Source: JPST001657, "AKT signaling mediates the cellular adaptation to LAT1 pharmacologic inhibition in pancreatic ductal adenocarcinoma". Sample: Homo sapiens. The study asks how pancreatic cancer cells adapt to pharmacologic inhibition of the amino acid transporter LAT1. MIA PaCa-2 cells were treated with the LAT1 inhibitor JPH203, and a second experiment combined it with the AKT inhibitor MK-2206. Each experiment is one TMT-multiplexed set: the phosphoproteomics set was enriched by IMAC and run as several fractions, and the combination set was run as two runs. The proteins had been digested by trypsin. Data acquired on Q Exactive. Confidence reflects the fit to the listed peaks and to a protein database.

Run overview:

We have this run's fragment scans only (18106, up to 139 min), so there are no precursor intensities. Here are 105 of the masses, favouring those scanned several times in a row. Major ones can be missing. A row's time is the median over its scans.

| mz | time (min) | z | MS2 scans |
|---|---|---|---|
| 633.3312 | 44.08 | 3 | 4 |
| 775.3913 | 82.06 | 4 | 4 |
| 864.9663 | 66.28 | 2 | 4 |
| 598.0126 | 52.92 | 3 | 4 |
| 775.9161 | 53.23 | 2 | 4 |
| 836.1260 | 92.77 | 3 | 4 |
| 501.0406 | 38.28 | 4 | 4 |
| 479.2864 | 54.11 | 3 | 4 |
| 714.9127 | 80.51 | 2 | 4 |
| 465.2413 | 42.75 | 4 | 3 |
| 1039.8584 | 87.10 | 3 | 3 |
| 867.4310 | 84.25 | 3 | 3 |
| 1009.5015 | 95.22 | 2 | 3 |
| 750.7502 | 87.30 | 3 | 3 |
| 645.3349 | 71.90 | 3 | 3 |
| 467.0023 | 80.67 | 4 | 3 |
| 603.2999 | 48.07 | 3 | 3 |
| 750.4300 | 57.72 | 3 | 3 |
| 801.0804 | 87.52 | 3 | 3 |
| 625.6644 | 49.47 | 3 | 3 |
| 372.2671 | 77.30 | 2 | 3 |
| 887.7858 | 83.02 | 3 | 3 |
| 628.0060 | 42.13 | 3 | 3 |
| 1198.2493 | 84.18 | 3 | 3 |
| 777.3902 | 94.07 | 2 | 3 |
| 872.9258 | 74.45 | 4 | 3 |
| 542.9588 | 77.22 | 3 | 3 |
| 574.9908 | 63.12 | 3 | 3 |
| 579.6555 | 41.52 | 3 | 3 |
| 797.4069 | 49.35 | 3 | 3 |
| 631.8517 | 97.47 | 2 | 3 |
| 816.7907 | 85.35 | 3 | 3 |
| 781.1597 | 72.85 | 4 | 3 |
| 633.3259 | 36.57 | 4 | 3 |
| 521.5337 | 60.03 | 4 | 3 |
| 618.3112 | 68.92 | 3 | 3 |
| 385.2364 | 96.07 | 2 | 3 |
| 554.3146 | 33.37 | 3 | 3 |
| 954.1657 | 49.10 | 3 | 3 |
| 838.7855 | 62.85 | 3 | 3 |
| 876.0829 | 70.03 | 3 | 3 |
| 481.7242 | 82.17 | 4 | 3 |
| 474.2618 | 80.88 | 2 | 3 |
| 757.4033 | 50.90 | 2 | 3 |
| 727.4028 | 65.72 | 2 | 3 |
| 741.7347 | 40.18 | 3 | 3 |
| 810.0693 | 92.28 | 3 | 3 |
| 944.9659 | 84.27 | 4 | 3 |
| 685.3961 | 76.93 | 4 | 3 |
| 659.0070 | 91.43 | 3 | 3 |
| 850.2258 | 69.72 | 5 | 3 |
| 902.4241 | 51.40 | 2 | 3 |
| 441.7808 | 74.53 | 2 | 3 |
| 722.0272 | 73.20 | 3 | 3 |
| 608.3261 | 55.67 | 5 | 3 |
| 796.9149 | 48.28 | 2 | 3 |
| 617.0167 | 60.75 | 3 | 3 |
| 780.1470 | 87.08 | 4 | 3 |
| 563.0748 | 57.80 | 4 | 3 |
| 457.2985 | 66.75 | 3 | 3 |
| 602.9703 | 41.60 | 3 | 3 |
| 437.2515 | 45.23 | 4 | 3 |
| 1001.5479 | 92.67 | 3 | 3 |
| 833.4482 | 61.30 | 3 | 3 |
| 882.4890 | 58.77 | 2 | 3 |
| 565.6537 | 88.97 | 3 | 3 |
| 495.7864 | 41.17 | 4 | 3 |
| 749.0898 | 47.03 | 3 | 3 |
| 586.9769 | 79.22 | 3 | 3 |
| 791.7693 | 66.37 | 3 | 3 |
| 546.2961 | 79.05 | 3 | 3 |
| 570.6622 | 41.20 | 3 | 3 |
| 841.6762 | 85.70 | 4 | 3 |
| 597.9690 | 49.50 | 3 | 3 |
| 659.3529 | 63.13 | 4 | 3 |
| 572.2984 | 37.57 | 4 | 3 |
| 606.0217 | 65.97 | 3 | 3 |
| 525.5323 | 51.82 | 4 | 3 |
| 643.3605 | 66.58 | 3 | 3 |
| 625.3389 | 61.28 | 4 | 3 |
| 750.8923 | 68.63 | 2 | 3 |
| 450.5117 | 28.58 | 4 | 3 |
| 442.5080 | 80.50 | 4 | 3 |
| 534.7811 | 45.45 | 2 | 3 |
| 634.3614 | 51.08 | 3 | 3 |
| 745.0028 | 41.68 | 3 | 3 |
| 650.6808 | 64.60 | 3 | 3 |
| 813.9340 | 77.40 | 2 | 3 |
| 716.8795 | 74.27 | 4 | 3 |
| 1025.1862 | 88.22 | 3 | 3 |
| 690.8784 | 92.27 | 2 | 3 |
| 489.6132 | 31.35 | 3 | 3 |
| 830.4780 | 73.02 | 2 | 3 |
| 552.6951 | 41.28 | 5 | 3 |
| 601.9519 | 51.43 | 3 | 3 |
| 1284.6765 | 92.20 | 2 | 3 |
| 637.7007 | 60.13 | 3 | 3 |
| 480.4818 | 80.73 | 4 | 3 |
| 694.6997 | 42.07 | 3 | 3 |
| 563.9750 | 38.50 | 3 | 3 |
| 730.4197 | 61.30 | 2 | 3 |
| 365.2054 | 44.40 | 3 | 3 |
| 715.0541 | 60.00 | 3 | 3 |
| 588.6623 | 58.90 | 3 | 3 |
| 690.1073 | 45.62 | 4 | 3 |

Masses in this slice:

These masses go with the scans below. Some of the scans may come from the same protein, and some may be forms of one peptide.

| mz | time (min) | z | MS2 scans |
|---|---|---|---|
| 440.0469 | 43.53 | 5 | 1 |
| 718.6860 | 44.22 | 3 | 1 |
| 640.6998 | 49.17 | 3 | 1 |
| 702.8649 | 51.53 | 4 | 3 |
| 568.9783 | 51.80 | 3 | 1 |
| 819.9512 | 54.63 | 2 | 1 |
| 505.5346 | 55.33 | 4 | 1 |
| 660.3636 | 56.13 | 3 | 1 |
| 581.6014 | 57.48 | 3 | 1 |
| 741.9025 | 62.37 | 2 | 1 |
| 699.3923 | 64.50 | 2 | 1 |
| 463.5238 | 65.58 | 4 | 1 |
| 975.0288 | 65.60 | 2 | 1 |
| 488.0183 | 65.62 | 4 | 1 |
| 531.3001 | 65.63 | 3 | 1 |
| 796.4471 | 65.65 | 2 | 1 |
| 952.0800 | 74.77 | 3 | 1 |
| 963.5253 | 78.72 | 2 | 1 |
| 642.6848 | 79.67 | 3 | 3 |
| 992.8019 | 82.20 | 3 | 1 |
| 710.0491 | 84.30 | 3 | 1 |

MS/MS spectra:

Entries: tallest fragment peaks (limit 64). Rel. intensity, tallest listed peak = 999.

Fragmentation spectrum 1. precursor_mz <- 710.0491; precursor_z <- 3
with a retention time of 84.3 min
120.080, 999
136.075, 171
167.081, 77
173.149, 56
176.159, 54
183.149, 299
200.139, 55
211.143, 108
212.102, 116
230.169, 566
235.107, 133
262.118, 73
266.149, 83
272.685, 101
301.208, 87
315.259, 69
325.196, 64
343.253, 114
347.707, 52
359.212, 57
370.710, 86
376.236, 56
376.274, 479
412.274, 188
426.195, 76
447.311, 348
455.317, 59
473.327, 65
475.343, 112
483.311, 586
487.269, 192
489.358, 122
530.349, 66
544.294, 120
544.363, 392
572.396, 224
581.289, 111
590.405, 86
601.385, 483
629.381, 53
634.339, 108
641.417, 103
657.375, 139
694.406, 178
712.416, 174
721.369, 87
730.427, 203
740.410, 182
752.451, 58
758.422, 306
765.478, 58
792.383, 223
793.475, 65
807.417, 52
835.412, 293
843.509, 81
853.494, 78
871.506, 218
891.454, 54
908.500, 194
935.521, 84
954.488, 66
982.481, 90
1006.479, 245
Potential peptides:
1. [+229.1629]-S[+79.9663]LTQARLLS[+79.9663]QPPAK[+229.1629] | 50%
2. [+229.1629]-S[+79.9663]LT[+79.9663]QARLLSQPPAK[+229.1629] | 30%
3. [+229.1629]-SLT[+79.9663]QARLLS[+79.9663]QPPAK[+229.1629] | 10%
Peak labels (best match): 376.274 [y1+] | 447.311 [y2+] | 544.363 [y3+] | 272.685 [y3++] | 641.417 [y4+] | 752.451 [y5-NH3+] | 412.274 [b2-H3PO4+] | 712.416 [b5-H3PO4+] | 792.383 [b5-H2O+] | 230.169 [cleaved tag]
Likely co-fragmented peptide: [+229.1629]-EGAFSNFPISEETIK[+229.1629], charge 3, m/z 709.72; its peaks: 487.269 [b3+] | 489.358 [y2+] | 590.405 [y3+] | 634.339 [b4+] | 721.369 [b5+] | 835.412 [b6+] | 935.521 [y6+] | 982.481 [b7+]

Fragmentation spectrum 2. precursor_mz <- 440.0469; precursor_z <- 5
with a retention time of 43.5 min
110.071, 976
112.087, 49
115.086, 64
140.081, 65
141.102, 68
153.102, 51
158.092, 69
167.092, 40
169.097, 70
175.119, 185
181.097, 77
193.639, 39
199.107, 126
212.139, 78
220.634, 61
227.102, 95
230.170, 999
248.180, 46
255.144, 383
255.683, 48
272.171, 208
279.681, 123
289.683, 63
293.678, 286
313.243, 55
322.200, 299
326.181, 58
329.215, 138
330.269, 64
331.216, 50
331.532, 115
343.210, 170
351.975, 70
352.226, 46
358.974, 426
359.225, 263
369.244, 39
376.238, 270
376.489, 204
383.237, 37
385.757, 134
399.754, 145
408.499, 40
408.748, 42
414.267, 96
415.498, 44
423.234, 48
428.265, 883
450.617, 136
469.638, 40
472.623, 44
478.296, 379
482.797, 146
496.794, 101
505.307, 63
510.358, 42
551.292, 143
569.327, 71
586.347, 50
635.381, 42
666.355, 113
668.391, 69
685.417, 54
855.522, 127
Potential peptides:
1. [+229.1629]-RAEVLGHK[+229.1629]T[+79.9663]PEPAPR | 99%
Peak labels: 175.119 [y1+] | 272.171 [y2+] | 343.210 [y3+] | 220.634 [y4++] | 666.355 [y6+] | 193.639 [b1++] | 586.347 [b3+] | 293.678 [b3++] | 685.417 [b4+] | 399.754 [b5++] | 855.522 [b6+] | 428.265 [b6++] | 496.794 [b7++] | 331.532 [b7+++] | 450.617 [b8+++] | 158.092 [y1-NH3+] | 255.144 [y2-NH3+] | 326.181 [y3-NH3+] | 423.234 [y4-NH3+] | 551.292 [y5-H2O+] | 569.327 [b3-NH3+] | 668.391 [b4-NH3+] | 141.102 [int. PA-CO] | 169.097 [int. PA] | 199.107 [int. PE-CO] | 227.102 [int. PE] | 110.071 [imm. H] | 112.087 [imm. R-NH3] | 230.170 [cleaved tag]

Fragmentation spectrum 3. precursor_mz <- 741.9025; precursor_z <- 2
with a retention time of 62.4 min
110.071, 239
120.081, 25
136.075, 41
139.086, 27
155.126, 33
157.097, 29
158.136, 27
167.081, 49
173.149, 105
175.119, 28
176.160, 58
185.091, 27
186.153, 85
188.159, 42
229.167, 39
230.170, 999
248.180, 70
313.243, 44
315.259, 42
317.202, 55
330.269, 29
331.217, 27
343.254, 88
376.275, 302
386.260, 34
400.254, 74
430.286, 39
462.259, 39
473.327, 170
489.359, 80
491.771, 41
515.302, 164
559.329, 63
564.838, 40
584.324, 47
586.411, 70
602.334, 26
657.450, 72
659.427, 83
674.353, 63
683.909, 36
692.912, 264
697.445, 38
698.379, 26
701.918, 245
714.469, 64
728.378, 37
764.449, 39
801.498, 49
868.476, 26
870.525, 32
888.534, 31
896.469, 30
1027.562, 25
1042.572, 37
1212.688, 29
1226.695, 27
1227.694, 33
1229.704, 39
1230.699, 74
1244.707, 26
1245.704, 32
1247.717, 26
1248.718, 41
Potential peptides:
1. [+229.1629]-LGDS[+79.9663]SGPALK[+229.1629] | 65%
2. [+229.1629]-LGDSS[+79.9663]GPALK[+229.1629] | 30%
Peak labels (best match): 376.275 [y1+] | 489.359 [y2+] | 657.450 [y4+] | 714.469 [y5+] | 801.498 [y6+] | 343.254 [b1+] | 515.302 [b3+] | 697.445 [y5-NH3+] | 870.525 [y7-H3PO4+] | 1042.572 [y9-H3PO4+] | 584.324 [b4-H3PO4+] | 728.378 [b6-H3PO4+] | 896.469 [b8-H3PO4+] | 315.259 [a1+] | 692.912 [precursor-H3PO4++] | 230.170 [cleaved tag]

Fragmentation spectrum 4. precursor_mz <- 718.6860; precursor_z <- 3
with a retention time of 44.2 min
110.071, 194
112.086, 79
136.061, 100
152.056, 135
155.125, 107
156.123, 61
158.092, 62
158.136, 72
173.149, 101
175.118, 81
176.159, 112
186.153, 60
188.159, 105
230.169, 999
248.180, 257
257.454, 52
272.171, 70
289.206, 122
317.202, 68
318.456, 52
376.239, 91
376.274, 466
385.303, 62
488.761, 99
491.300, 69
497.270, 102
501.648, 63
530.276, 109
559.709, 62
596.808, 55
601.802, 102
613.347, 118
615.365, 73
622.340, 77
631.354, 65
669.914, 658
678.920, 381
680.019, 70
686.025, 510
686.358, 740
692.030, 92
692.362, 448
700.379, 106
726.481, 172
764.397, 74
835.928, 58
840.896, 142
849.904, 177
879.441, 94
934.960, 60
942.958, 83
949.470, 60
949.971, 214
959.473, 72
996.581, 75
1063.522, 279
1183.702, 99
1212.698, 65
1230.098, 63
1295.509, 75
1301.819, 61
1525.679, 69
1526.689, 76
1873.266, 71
Potential peptides:
1. [+229.1629]-SS[+79.9663]GSLGHRPSQEMDK[+229.1629] | 80%
2. [+229.1629]-SSGS[+79.9663]LGHRPSQEMDK[+229.1629] | 15%
Peak labels (best match): 376.274 [y1+] | 491.300 [y2+] | 622.340 [y3+] | 879.441 [y5+] | 1063.522 [y7+] | 835.928 [y13++] | 317.202 [b1+] | 601.802 [y8-NH3++] | 530.276 [b4-H3PO4+] | 700.379 [b6-H3PO4+] | 497.270 [b8-H3PO4++] | 840.896 [b14-H3PO4++] | 289.206 [a1+] | 686.025 [precursor-H3PO4+++] | 110.071 [imm. H] | 112.086 [imm. R-NH3] | 230.169 [cleaved tag] | 686.358 [precursor-H3PO4+++ iso1]

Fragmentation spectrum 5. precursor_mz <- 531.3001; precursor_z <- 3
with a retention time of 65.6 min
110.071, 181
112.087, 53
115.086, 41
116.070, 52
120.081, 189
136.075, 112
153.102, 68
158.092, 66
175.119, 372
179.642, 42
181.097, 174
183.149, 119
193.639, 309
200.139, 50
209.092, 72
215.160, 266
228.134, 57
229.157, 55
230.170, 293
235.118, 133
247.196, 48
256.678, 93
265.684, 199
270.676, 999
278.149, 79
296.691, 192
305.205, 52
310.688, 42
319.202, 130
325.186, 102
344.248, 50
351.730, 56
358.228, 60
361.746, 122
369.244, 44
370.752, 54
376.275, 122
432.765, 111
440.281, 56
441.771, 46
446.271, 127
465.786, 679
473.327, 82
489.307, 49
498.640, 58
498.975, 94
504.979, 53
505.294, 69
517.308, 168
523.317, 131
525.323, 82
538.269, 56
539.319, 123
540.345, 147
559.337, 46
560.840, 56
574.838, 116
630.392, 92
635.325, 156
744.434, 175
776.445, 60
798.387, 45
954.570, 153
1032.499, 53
Potential peptides:
1. [+229.1629]-RAT[+79.9663]PINLASAIR | 99%
Peak labels: 175.119 [y1+] | 446.271 [y4+] | 517.308 [y5+] | 630.392 [y6+] | 744.434 [y7+] | 954.570 [y9+] | 193.639 [b1++] | 229.157 [b2++] | 158.092 [y1-NH3+] | 440.281 [b2-NH3+] | 540.345 [b3-H3PO4+] | 270.676 [b3-H3PO4++] | 319.202 [b4-H3PO4++] | 432.765 [b6-H3PO4++] | 489.307 [b7-H3PO4++] | 498.640 [precursor-H3PO4+++] | 325.186 [int. PIN] | 112.087 [imm. R-NH3] | 230.170 [cleaved tag] | 498.975 [precursor-H3PO4+++ iso1]

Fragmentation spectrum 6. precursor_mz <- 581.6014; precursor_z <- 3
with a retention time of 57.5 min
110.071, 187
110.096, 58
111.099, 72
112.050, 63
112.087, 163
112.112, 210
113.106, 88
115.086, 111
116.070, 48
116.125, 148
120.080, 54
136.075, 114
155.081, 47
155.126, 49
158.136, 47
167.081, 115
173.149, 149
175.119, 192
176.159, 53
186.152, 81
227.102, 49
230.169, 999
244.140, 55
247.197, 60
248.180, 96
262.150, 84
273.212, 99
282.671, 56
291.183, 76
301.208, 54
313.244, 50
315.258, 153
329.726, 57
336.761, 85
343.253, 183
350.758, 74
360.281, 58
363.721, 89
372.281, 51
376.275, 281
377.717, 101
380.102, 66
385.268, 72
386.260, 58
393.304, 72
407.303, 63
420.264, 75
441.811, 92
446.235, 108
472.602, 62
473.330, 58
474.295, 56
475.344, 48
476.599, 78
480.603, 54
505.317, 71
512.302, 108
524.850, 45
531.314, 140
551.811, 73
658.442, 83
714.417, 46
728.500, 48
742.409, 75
Potential peptides: unidentified

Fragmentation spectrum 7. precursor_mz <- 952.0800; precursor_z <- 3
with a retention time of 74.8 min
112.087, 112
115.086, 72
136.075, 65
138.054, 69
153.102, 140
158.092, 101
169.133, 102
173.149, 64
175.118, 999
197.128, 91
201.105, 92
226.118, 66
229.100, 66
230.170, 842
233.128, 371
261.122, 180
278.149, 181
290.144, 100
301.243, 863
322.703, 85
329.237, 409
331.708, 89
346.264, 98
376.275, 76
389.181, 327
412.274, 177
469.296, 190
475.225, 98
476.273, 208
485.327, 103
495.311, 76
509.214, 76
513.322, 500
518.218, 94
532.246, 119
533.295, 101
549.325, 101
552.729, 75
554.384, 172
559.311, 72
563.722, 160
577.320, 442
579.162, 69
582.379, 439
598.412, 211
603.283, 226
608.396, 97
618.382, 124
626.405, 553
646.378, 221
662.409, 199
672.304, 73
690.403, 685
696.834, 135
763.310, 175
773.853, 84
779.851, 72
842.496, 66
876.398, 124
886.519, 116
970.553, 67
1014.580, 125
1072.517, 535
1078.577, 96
Potential peptides: no reliable match

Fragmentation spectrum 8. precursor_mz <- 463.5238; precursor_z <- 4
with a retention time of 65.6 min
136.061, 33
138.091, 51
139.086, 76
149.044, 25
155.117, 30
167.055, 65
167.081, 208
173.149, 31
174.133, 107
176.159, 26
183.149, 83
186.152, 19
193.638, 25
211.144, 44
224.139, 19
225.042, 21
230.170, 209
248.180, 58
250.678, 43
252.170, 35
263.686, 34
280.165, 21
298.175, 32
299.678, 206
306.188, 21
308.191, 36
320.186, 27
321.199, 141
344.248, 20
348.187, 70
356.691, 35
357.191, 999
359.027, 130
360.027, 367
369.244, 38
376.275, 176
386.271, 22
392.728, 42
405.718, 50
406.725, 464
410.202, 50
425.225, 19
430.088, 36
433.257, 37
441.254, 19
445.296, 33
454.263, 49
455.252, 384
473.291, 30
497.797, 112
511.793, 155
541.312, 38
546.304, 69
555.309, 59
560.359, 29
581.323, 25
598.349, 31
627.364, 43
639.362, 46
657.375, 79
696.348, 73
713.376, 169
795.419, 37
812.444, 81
Potential peptides:
1. [+229.1629]-RPDDVPLS[-18.0106]LSPSK[+229.1629] | 40%
2. [+229.1629]-RPDDVPLSLS[-18.0106]PSK[+229.1629] | 40%
3. [+229.1629]-RPDDVPLSLSPS[-18.0106]K[+229.1629] | 5%
Peak labels (best match): 376.275 [y1+] | 560.359 [y3+] | 627.364 [y10++] | 386.271 [b1+] | 193.638 [b1++] | 598.349 [b3+] | 299.678 [b3++] | 713.376 [b4+] | 357.191 [b4++] | 812.444 [b5+] | 406.725 [b5++] | 455.252 [b6++] | 511.793 [b7++] | 546.304 [b8++] | 445.296 [y2-H2O+] | 581.323 [b3-NH3+] | 696.348 [b4-NH3+] | 348.187 [b4-H2O++] | 795.419 [b5-NH3+] | 183.149 [int. PL-CO] | 211.144 [int. PL] | 280.165 [int. PLS[-18.0106]] | 298.175 [int. LSP] | 230.170 [cleaved tag]

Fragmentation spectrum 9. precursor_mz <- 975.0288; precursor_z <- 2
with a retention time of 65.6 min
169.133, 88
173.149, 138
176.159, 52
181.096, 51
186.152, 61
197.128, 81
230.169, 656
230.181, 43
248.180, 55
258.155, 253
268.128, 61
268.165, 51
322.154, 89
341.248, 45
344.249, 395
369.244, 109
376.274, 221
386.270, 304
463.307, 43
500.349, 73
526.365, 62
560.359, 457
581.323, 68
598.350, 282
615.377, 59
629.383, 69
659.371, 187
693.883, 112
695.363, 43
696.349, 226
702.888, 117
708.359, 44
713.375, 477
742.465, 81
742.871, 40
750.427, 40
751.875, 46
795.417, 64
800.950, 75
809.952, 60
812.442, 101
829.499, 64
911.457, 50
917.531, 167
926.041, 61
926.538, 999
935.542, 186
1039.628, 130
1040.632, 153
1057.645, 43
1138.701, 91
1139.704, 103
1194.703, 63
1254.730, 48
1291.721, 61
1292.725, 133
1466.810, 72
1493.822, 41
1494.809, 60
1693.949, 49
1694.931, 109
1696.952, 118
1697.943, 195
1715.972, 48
Potential peptides:
1. [+229.1629]-RPDDVPLSLS[+79.9663]PSK[+229.1629] | 95%
Peak labels: 376.274 [y1+] | 463.307 [y2+] | 560.359 [y3+] | 386.270 [b1+] | 598.350 [b3+] | 713.375 [b4+] | 812.442 [b5+] | 629.383 [y4-H3PO4+] | 742.465 [y5-H3PO4+] | 829.499 [y6-H3PO4+] | 1039.628 [y8-H3PO4+] | 1138.701 [y9-H3PO4+] | 581.323 [b3-NH3+] | 696.349 [b4-NH3+] | 795.417 [b5-NH3+] | 1291.721 [b10-H3PO4+] | 926.041 [precursor-H3PO4++] | 230.169 [cleaved tag] | 1040.632 [y8-H3PO4+ iso1] | 1139.704 [y9-H3PO4+ iso1]

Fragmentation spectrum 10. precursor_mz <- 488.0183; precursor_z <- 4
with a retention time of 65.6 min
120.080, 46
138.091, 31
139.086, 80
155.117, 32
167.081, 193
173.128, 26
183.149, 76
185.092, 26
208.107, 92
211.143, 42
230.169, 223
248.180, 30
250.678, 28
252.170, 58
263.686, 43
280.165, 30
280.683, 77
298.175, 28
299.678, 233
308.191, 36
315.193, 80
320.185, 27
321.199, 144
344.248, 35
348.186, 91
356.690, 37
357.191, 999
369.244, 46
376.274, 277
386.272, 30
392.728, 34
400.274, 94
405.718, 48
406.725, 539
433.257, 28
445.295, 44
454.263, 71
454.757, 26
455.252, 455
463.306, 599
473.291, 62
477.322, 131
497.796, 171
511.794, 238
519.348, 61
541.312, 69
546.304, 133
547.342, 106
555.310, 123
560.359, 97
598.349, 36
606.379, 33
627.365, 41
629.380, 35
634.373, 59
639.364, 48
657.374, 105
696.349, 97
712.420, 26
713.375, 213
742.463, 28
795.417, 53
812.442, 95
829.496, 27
The same neutral mass as scan 9, in a different charge state and at about the same time. Recurring here: scan 9's b1+, b3+, b4+, b5+, y1+, y2+ and y3+.
Potential peptides:
1. [+229.1629]-RPDDVPLSLS[+79.9663]PSK[+229.1629] | 95%
Peak labels: 376.274 [y1+] | 463.306 [y2+] | 560.359 [y3+] | 280.683 [y3++] | 386.272 [b1+] | 598.349 [b3+] | 299.678 [b3++] | 713.375 [b4+] | 357.191 [b4++] | 812.442 [b5+] | 406.725 [b5++] | 455.252 [b6++] | 511.794 [b7++] | 555.310 [b8++] | 445.295 [y2-H2O+] | 629.380 [y4-H3PO4+] | 315.193 [y4-H3PO4++] | 742.463 [y5-H3PO4+] | 829.496 [y6-H3PO4+] | 627.365 [y10-H3PO4++] | 696.349 [b4-NH3+] | 348.186 [b4-H2O++] | 795.417 [b5-NH3+] | 546.304 [b8-H2O++] | 167.081 [int. PS-H2O] | 183.149 [int. PL-CO] | 185.092 [int. PS] | 211.143 [int. PL] | 280.165 [int. PLS-H2O] | 298.175 [int. PLS] | 230.169 [cleaved tag]

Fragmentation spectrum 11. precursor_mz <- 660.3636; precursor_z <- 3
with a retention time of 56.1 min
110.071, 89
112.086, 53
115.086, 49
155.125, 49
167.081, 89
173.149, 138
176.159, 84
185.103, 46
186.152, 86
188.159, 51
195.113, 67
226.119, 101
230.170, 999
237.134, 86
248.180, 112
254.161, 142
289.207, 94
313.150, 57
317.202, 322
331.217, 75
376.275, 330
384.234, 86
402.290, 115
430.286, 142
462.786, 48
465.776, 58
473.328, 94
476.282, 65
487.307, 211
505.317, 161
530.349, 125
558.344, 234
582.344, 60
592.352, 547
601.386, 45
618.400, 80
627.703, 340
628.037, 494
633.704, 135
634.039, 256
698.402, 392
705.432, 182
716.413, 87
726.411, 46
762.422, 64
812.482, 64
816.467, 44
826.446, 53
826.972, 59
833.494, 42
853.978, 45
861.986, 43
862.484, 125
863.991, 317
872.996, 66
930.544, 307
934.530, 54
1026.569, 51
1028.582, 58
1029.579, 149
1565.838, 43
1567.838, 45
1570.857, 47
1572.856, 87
Potential peptides:
1. [+229.1629]-SIGAAS[+79.9663]PRPQSLEK[+229.1629] | 99%
Peak labels: 376.275 [y1+] | 505.317 [y2+] | 618.400 [y3+] | 705.432 [y4+] | 833.494 [y5+] | 930.544 [y6+] | 465.776 [y6++] | 592.352 [y8++] | 317.202 [b1+] | 430.286 [b2+] | 487.307 [b3+] | 558.344 [b4+] | 816.467 [y5-NH3+] | 726.411 [y12-H3PO4++] | 698.402 [b6-H3PO4+] | 476.282 [b8-H3PO4++] | 289.207 [a1+] | 402.290 [a2+] | 530.349 [a4+] | 627.703 [precursor-H3PO4+++] | 226.119 [int. PQ] | 254.161 [int. PR] | 313.150 [int. PQS] | 112.086 [imm. R-NH3] | 230.170 [cleaved tag] | 628.037 [precursor-H3PO4+++ iso1]

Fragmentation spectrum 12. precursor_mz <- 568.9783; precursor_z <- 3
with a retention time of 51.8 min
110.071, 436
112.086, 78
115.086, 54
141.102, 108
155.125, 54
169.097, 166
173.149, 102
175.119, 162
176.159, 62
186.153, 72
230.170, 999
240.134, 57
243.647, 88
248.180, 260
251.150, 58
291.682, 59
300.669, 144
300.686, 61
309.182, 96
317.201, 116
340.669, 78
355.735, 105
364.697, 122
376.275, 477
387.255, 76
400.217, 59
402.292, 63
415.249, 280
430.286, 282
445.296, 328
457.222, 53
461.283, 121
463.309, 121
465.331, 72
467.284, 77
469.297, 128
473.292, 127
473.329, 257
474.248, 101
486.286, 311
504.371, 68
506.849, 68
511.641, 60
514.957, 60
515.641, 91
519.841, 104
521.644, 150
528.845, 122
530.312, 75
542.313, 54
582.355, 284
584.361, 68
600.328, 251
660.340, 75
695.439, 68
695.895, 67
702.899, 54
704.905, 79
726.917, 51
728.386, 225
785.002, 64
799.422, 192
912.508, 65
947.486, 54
Potential peptides:
1. [+229.1629]-GGAANQALLHS[+79.9663]K[+229.1629] | 99%
Peak labels: 376.275 [y1+] | 340.669 [y3++] | 415.249 [b3+] | 486.286 [b4+] | 600.328 [b5+] | 728.386 [b6+] | 799.422 [b7+] | 912.508 [b8+] | 445.296 [y2-H3PO4+] | 582.355 [y3-H3PO4+] | 291.682 [y3-H3PO4++] | 695.439 [y4-H3PO4+] | 387.255 [a3+] | 110.071 [imm. H] | 230.170 [cleaved tag]

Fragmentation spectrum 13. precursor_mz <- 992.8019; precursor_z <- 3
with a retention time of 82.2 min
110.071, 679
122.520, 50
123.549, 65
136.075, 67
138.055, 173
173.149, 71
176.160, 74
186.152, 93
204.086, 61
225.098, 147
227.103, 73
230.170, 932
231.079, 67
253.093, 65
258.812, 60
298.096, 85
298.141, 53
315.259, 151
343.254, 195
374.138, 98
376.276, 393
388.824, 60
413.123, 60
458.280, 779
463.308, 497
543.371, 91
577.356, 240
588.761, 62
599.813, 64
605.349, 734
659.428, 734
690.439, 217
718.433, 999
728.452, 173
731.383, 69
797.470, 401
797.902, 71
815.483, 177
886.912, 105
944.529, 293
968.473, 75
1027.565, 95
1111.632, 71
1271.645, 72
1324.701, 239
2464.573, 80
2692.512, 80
Potential peptides:
1. [+229.1629]-LDFLPEM[+15.9949]M[+15.9949]VDHC[+57.0215]SLNSS[+79.9663]PVSK[+229.1629] | 90%
Peak labels: 376.276 [y1+] | 463.308 [y2+] | 659.428 [y4+] | 343.254 [b1+] | 458.280 [b2+] | 605.349 [b3+] | 718.433 [b4+] | 815.483 [b5+] | 944.529 [b6+] | 728.452 [y5-H3PO4+] | 797.470 [b5-H2O+] | 1027.565 [b7-CH4SO+] | 315.259 [a1+] | 577.356 [a3+] | 690.439 [a4+] | 225.098 [int. DH-CO] | 227.103 [int. PE] | 253.093 [int. DH] | 298.096 [int. HC[+57.0215]] | 374.138 [int. PEM[+15.9949]] | 413.123 [int. DHC[+57.0215]] | 110.071 [imm. H] | 230.170 [cleaved tag]

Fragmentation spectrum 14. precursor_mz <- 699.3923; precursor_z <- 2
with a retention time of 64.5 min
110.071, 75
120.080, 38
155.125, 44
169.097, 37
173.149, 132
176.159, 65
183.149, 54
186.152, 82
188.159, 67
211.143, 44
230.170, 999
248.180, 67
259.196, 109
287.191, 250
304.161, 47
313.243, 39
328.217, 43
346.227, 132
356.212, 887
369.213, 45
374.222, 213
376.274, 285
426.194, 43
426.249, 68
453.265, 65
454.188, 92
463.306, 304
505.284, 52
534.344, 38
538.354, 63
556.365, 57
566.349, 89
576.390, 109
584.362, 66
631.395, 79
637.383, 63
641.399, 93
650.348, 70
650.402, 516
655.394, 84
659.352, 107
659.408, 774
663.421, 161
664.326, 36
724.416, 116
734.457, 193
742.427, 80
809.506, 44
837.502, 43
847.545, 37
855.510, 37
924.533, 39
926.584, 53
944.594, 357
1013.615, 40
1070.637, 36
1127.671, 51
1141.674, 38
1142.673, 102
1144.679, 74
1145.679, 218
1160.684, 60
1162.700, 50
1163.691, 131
Potential peptides:
1. [+229.1629]-GS[+79.9663]PLASISK[+229.1629] | 99%
Peak labels: 376.274 [y1+] | 463.306 [y2+] | 576.390 [y3+] | 663.421 [y4+] | 734.457 [y5+] | 847.545 [y6+] | 944.594 [y7+] | 287.191 [b1+] | 454.188 [b2+] | 664.326 [b4+] | 926.584 [y7-H2O+] | 1013.615 [y8-H3PO4+] | 356.212 [b2-H3PO4+] | 453.265 [b3-H3PO4+] | 566.349 [b4-H3PO4+] | 637.383 [b5-H3PO4+] | 724.416 [b6-H3PO4+] | 837.502 [b7-H3PO4+] | 924.533 [b8-H3PO4+] | 259.196 [a1+] | 426.194 [a2+] | 650.402 [precursor-H3PO4++] | 183.149 [int. PL-CO] | 211.143 [int. PL] | 369.213 [int. PLAS] | 230.170 [cleaved tag]

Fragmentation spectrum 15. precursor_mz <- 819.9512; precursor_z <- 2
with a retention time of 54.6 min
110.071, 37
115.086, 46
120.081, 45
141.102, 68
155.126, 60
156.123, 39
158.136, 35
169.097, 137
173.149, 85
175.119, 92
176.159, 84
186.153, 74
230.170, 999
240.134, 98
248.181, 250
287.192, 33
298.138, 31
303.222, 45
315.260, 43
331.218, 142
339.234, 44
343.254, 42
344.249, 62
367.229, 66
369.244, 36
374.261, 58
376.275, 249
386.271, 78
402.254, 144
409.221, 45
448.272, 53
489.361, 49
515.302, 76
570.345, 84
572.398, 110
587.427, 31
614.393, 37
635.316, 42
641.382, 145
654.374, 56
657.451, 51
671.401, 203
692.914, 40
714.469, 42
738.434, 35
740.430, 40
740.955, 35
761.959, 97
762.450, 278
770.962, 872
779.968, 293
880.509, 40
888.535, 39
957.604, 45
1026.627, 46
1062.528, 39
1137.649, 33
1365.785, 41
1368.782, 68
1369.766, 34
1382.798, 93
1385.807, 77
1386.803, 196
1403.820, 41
Potential peptides:
1. [+229.1629]-RLGDSS[+79.9663]GPALK[+229.1629] | 55%
2. [+229.1629]-RLGDS[+79.9663]SGPALK[+229.1629] | 40%
Peak labels (best match): 376.275 [y1+] | 489.361 [y2+] | 657.451 [y4+] | 714.469 [y5+] | 386.271 [b1+] | 671.401 [b4+] | 654.374 [b4-NH3+] | 740.430 [b5-H2O+] | 770.962 [precursor-H3PO4++] | 230.170 [cleaved tag]

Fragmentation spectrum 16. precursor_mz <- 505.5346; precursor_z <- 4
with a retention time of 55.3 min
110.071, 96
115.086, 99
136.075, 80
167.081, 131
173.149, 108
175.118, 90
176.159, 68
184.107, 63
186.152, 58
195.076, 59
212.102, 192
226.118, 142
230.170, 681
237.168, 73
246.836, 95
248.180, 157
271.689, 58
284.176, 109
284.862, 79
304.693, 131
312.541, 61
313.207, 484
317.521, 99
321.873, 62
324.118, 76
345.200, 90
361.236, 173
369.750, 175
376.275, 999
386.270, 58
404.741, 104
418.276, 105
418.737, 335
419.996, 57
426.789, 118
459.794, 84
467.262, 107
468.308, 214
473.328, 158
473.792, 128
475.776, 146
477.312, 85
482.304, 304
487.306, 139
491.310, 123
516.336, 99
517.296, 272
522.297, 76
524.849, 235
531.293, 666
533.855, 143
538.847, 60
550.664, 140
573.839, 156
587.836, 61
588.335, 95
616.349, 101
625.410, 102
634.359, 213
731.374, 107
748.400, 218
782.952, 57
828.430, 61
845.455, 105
Potential peptides:
1. [+229.1629]-RRT[+79.9663]LPQLPNEEK[+229.1629] | 99%
Peak labels: 376.275 [y1+] | 634.359 [y3+] | 748.400 [y4+] | 845.455 [y5+] | 386.270 [b1+] | 271.689 [b2++] | 418.737 [b4++] | 467.262 [b5++] | 531.293 [b6++] | 587.836 [b7++] | 487.306 [y2-H2O+] | 616.349 [y3-H2O+] | 731.374 [y4-NH3+] | 828.430 [y5-NH3+] | 625.410 [b3-H3PO4+] | 313.207 [b3-H3PO4++] | 369.750 [b4-H3PO4++] | 418.276 [b5-H3PO4++] | 482.304 [b6-H3PO4++] | 538.847 [b7-H3PO4++] | 184.107 [int. PN-CO] | 212.102 [int. PN] | 226.118 [int. PQ] | 230.170 [cleaved tag]

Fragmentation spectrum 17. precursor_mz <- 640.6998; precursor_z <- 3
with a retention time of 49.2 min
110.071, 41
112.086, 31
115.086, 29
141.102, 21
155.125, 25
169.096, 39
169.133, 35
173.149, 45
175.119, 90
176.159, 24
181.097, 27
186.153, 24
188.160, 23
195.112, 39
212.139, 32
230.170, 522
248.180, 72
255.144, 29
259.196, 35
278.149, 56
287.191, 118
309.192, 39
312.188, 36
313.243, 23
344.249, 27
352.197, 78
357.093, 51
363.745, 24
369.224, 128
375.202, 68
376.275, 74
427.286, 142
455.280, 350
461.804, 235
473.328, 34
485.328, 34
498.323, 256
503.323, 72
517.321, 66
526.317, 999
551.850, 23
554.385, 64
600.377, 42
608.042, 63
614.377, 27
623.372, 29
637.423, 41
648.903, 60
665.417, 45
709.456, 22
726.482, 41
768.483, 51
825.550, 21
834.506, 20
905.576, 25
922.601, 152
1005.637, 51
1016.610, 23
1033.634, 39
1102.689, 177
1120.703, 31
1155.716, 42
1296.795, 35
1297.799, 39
Potential peptides:
1. [+229.1629]-GPAAPPPT[+79.9663]PVK[+229.1629]PPR | 99%
Peak labels: 175.119 [y1+] | 369.224 [y3+] | 726.482 [y4+] | 363.745 [y4++] | 825.550 [y5+] | 922.601 [y6+] | 461.804 [y6++] | 287.191 [b1+] | 455.280 [b3+] | 526.317 [b4+] | 623.372 [b5+] | 255.144 [y2-NH3+] | 352.197 [y3-NH3+] | 709.456 [y4-NH3+] | 905.576 [y6-NH3+] | 1005.637 [y7-H3PO4+] | 503.323 [y7-H3PO4++] | 1102.689 [y8-H3PO4+] | 551.850 [y8-H3PO4++] | 600.377 [y9-H3PO4++] | 1296.795 [y10-H3PO4+] | 648.903 [y10-H3PO4++] | 259.196 [a1+] | 427.286 [a3+] | 498.323 [a4+] | 608.042 [precursor-H3PO4+++] | 141.102 [int. PA-CO] | 169.096 [int. PA] | 195.112 [int. PP] | 554.385 [int. PVK[+229.1629]] | 112.086 [imm. R-NH3] | 230.170 [cleaved tag] | 1297.799 [y10-H3PO4+ iso1]

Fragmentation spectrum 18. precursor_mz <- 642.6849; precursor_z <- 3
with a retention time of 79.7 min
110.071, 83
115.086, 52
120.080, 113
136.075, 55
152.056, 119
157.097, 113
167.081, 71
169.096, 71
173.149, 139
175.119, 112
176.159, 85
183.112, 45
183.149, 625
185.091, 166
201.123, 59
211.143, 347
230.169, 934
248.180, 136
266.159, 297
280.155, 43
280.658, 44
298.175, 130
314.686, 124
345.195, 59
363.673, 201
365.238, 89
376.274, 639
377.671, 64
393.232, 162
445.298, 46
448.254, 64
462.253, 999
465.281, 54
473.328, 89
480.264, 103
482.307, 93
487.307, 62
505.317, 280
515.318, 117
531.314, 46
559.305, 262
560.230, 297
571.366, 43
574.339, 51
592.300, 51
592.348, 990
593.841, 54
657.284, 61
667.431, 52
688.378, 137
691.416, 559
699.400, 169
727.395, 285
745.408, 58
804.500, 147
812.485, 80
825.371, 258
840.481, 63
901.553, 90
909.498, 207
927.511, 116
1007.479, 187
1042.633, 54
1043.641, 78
Potential peptides:
1. [+229.1629]-YS[+79.9663]PPAISPLVSEK[+229.1629] | 99%
Peak labels: 376.274 [y1+] | 505.317 [y2+] | 592.348 [y3+] | 691.416 [y4+] | 804.500 [y5+] | 901.553 [y6+] | 393.232 [b1+] | 560.230 [b2+] | 657.284 [b3+] | 825.371 [b5+] | 487.307 [y2-H2O+] | 574.339 [y3-H2O+] | 462.253 [b2-H3PO4+] | 559.305 [b3-H3PO4+] | 727.395 [b5-H3PO4+] | 840.481 [b6-H3PO4+] | 927.511 [b7-H3PO4+] | 1007.479 [b7-H2O+] | 365.238 [a1+] | 157.097 [int. SP-CO] | 167.081 [int. SP-H2O] | 169.096 [int. PA] | 183.112 [int. IS-H2O] | 183.149 [int. PL-CO] | 185.091 [int. SP] | 201.123 [int. IS] | 211.143 [int. PL] | 298.175 [int. ISP] | 136.075 [imm. Y] | 230.169 [cleaved tag]

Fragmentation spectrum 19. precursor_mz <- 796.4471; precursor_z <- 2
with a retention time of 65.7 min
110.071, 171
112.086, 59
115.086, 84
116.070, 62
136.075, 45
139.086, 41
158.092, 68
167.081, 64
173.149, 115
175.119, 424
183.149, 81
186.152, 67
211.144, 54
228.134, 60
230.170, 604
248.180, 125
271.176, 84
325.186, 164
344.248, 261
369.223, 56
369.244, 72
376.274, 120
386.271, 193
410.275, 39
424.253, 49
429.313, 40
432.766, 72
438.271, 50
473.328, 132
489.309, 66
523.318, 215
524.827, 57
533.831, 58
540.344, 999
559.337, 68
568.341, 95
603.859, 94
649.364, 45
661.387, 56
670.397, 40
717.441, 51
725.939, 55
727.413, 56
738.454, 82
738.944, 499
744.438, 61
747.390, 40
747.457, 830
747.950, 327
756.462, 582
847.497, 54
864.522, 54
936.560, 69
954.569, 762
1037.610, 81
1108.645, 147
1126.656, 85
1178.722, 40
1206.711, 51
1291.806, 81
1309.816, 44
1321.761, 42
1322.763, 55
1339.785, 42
The same neutral mass as scan 5, in a different charge state and at about the same time. Recurring here: that scan's y1+, y7+ and y9+.
Potential peptides:
1. [+229.1629]-RAT[+79.9663]PINLASAIR | 99%
Peak labels: 175.119 [y1+] | 744.438 [y7+] | 954.569 [y9+] | 386.271 [b1+] | 158.092 [y1-NH3+] | 271.176 [y2-NH3+] | 727.413 [y7-NH3+] | 936.560 [y9-H2O+] | 1037.610 [y10-H3PO4+] | 1108.645 [y11-H3PO4+] | 540.344 [b3-H3PO4+] | 864.522 [b6-H3PO4+] | 432.766 [b6-H3PO4++] | 489.309 [b7-H3PO4++] | 524.827 [b8-H3PO4++] | 568.341 [b9-H3PO4++] | 1206.711 [b10-H3PO4+] | 603.859 [b10-H3PO4++] | 429.313 [a2+] | 747.457 [precursor-H3PO4++] | 183.149 [int. PI-CO] | 211.144 [int. PI] | 228.134 [int. IN] | 325.186 [int. PIN] | 438.271 [int. PINL] | 112.086 [imm. R-NH3] | 230.170 [cleaved tag]

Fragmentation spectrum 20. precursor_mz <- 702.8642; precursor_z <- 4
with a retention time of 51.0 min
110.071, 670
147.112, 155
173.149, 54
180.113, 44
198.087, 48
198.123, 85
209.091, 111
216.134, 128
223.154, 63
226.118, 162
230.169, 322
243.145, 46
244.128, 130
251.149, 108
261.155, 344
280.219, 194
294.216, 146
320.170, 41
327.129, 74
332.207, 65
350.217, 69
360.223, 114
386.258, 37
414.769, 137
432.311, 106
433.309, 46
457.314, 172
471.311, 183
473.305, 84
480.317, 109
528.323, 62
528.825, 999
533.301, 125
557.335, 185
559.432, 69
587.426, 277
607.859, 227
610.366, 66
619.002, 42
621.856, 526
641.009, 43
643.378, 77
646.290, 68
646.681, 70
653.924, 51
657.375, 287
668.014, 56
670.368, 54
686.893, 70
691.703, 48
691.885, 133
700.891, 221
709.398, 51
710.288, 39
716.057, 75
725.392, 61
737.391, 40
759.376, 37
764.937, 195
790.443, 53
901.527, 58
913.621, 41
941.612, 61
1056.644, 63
Potential peptides: not identified

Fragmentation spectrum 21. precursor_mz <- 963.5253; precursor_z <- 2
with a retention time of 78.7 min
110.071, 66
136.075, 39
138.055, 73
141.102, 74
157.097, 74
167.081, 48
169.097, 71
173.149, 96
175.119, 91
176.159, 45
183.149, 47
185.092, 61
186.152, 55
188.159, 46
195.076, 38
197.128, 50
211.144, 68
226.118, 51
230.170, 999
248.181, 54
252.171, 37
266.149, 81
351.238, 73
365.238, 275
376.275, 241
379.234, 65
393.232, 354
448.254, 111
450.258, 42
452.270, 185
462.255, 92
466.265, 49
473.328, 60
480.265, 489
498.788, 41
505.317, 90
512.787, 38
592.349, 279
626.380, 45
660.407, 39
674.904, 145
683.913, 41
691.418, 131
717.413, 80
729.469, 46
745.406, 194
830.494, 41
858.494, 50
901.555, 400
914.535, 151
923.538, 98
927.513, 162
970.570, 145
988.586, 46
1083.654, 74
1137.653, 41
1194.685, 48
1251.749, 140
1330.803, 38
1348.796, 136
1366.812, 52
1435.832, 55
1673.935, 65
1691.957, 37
The same neutral mass as scan 18, in a different charge state. A modification may sit on another residue here, which would move the fragments between the two sites. Recurring here: that scan's b1+, y1+, y2+, y3+, y4+ and y6+.
Potential peptides:
1. [+229.1629]-YSPPAIS[+79.9663]PLVSEK[+229.1629] | 99%
Peak labels: 376.275 [y1+] | 505.317 [y2+] | 592.349 [y3+] | 691.418 [y4+] | 901.555 [y6+] | 393.232 [b1+] | 480.265 [b2+] | 745.406 [b5+] | 858.494 [b6+] | 970.570 [y7-H3PO4+] | 1083.654 [y8-H3PO4+] | 1251.749 [y10-H3PO4+] | 626.380 [y10-H3PO4++] | 1348.796 [y11-H3PO4+] | 674.904 [y11-H3PO4++] | 1435.832 [y12-H3PO4+] | 462.255 [b2-H2O+] | 927.513 [b7-H3PO4+] | 1137.653 [b9-H3PO4+] | 365.238 [a1+] | 452.270 [a2+] | 717.413 [a5+] | 830.494 [a6+] | 914.535 [precursor-H3PO4++] | 141.102 [int. PA-CO] | 157.097 [int. SP-CO] | 167.081 [int. SP-H2O] | 169.097 [int. PA] | 183.149 [int. PL-CO] | 185.092 [int. SP] | 211.144 [int. PL] | 266.149 [int. PPA] | 379.234 [int. PPAI] | 136.075 [imm. Y] | 230.170 [cleaved tag]

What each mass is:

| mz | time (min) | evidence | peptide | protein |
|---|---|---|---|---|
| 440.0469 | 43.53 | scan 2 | [+229.1629]-RAEVLGHK[+229.1629]T[+79.9663]PEPAPR | SEPTIN9 |
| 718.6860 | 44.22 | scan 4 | [+229.1629]-SS[+79.9663]GSLGHRPSQEMDK[+229.1629] (site uncertain) | CEP170 |
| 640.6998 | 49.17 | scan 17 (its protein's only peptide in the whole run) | [+229.1629]-GPAAPPPT[+79.9663]PVK[+229.1629]PPR | CAVIN3 (rests on one peptide) |
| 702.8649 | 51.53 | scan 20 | not assigned | - |
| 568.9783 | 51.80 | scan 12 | [+229.1629]-GGAANQALLHS[+79.9663]K[+229.1629] | NSD1 |
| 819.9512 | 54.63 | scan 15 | [+229.1629]-RLGDSS[+79.9663]GPALK[+229.1629] (site uncertain) | SEPTIN9 |
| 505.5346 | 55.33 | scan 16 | [+229.1629]-RRT[+79.9663]LPQLPNEEK[+229.1629] | CEP170 |
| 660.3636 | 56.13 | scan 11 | [+229.1629]-SIGAAS[+79.9663]PRPQSLEK[+229.1629] | NSD1 |
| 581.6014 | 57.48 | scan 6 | not assigned | - |
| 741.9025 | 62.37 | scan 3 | [+229.1629]-LGDS[+79.9663]SGPALK[+229.1629] (site uncertain) | SEPTIN9 |
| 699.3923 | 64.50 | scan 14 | [+229.1629]-GS[+79.9663]PLASISK[+229.1629] | NSD1 |
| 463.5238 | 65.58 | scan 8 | [+229.1629]-RPDDVPLS[-18.0106]LSPSK[+229.1629] (site uncertain) | LRWD1 |
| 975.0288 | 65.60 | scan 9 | [+229.1629]-RPDDVPLSLS[+79.9663]PSK[+229.1629] | LRWD1 |
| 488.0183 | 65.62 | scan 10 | [+229.1629]-RPDDVPLSLS[+79.9663]PSK[+229.1629] | LRWD1 |
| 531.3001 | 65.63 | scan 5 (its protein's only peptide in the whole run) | [+229.1629]-RAT[+79.9663]PINLASAIR | ELL (rests on one peptide) |
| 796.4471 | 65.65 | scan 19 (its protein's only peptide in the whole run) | [+229.1629]-RAT[+79.9663]PINLASAIR | ELL (rests on one peptide) |
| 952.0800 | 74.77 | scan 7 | not assigned | - |
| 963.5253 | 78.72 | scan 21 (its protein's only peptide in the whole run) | [+229.1629]-YSPPAIS[+79.9663]PLVSEK[+229.1629] | USP10 (rests on one peptide) |
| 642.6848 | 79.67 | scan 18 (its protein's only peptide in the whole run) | [+229.1629]-YS[+79.9663]PPAISPLVSEK[+229.1629] | USP10 (rests on one peptide) |
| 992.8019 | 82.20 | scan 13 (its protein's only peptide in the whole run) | [+229.1629]-LDFLPEM[+15.9949]M[+15.9949]VDHC[+57.0215]SLNSS[+79.9663]PVSK[+229.1629] | CELF1 (rests on one peptide) |
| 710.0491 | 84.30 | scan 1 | [+229.1629]-S[+79.9663]LTQARLLS[+79.9663]QPPAK[+229.1629] (site uncertain) | NSD1 |

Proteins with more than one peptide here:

- Scans 1, 11, 12 and 14: 4 peptides of Histone-lysine N-methyltransferase, H3 lysine-36 specific (NSD1, Q96L73). These scans cover residues 770-781, 821-829, 2364-2377 and 2532-2545 of its 2696 residues.
- Scans 2, 3 and 15: 3 peptides of Septin-9 (SEPTIN9, Q9UHD8). These scans cover residues 18-28 and 134-148 of its 586 residues.
- Scans 4 and 16: 2 peptides of Centrosomal protein of 170 kDa (CEP170, Q5SW79). These scans cover residues 463-477 and 642-653 of its 1584 residues.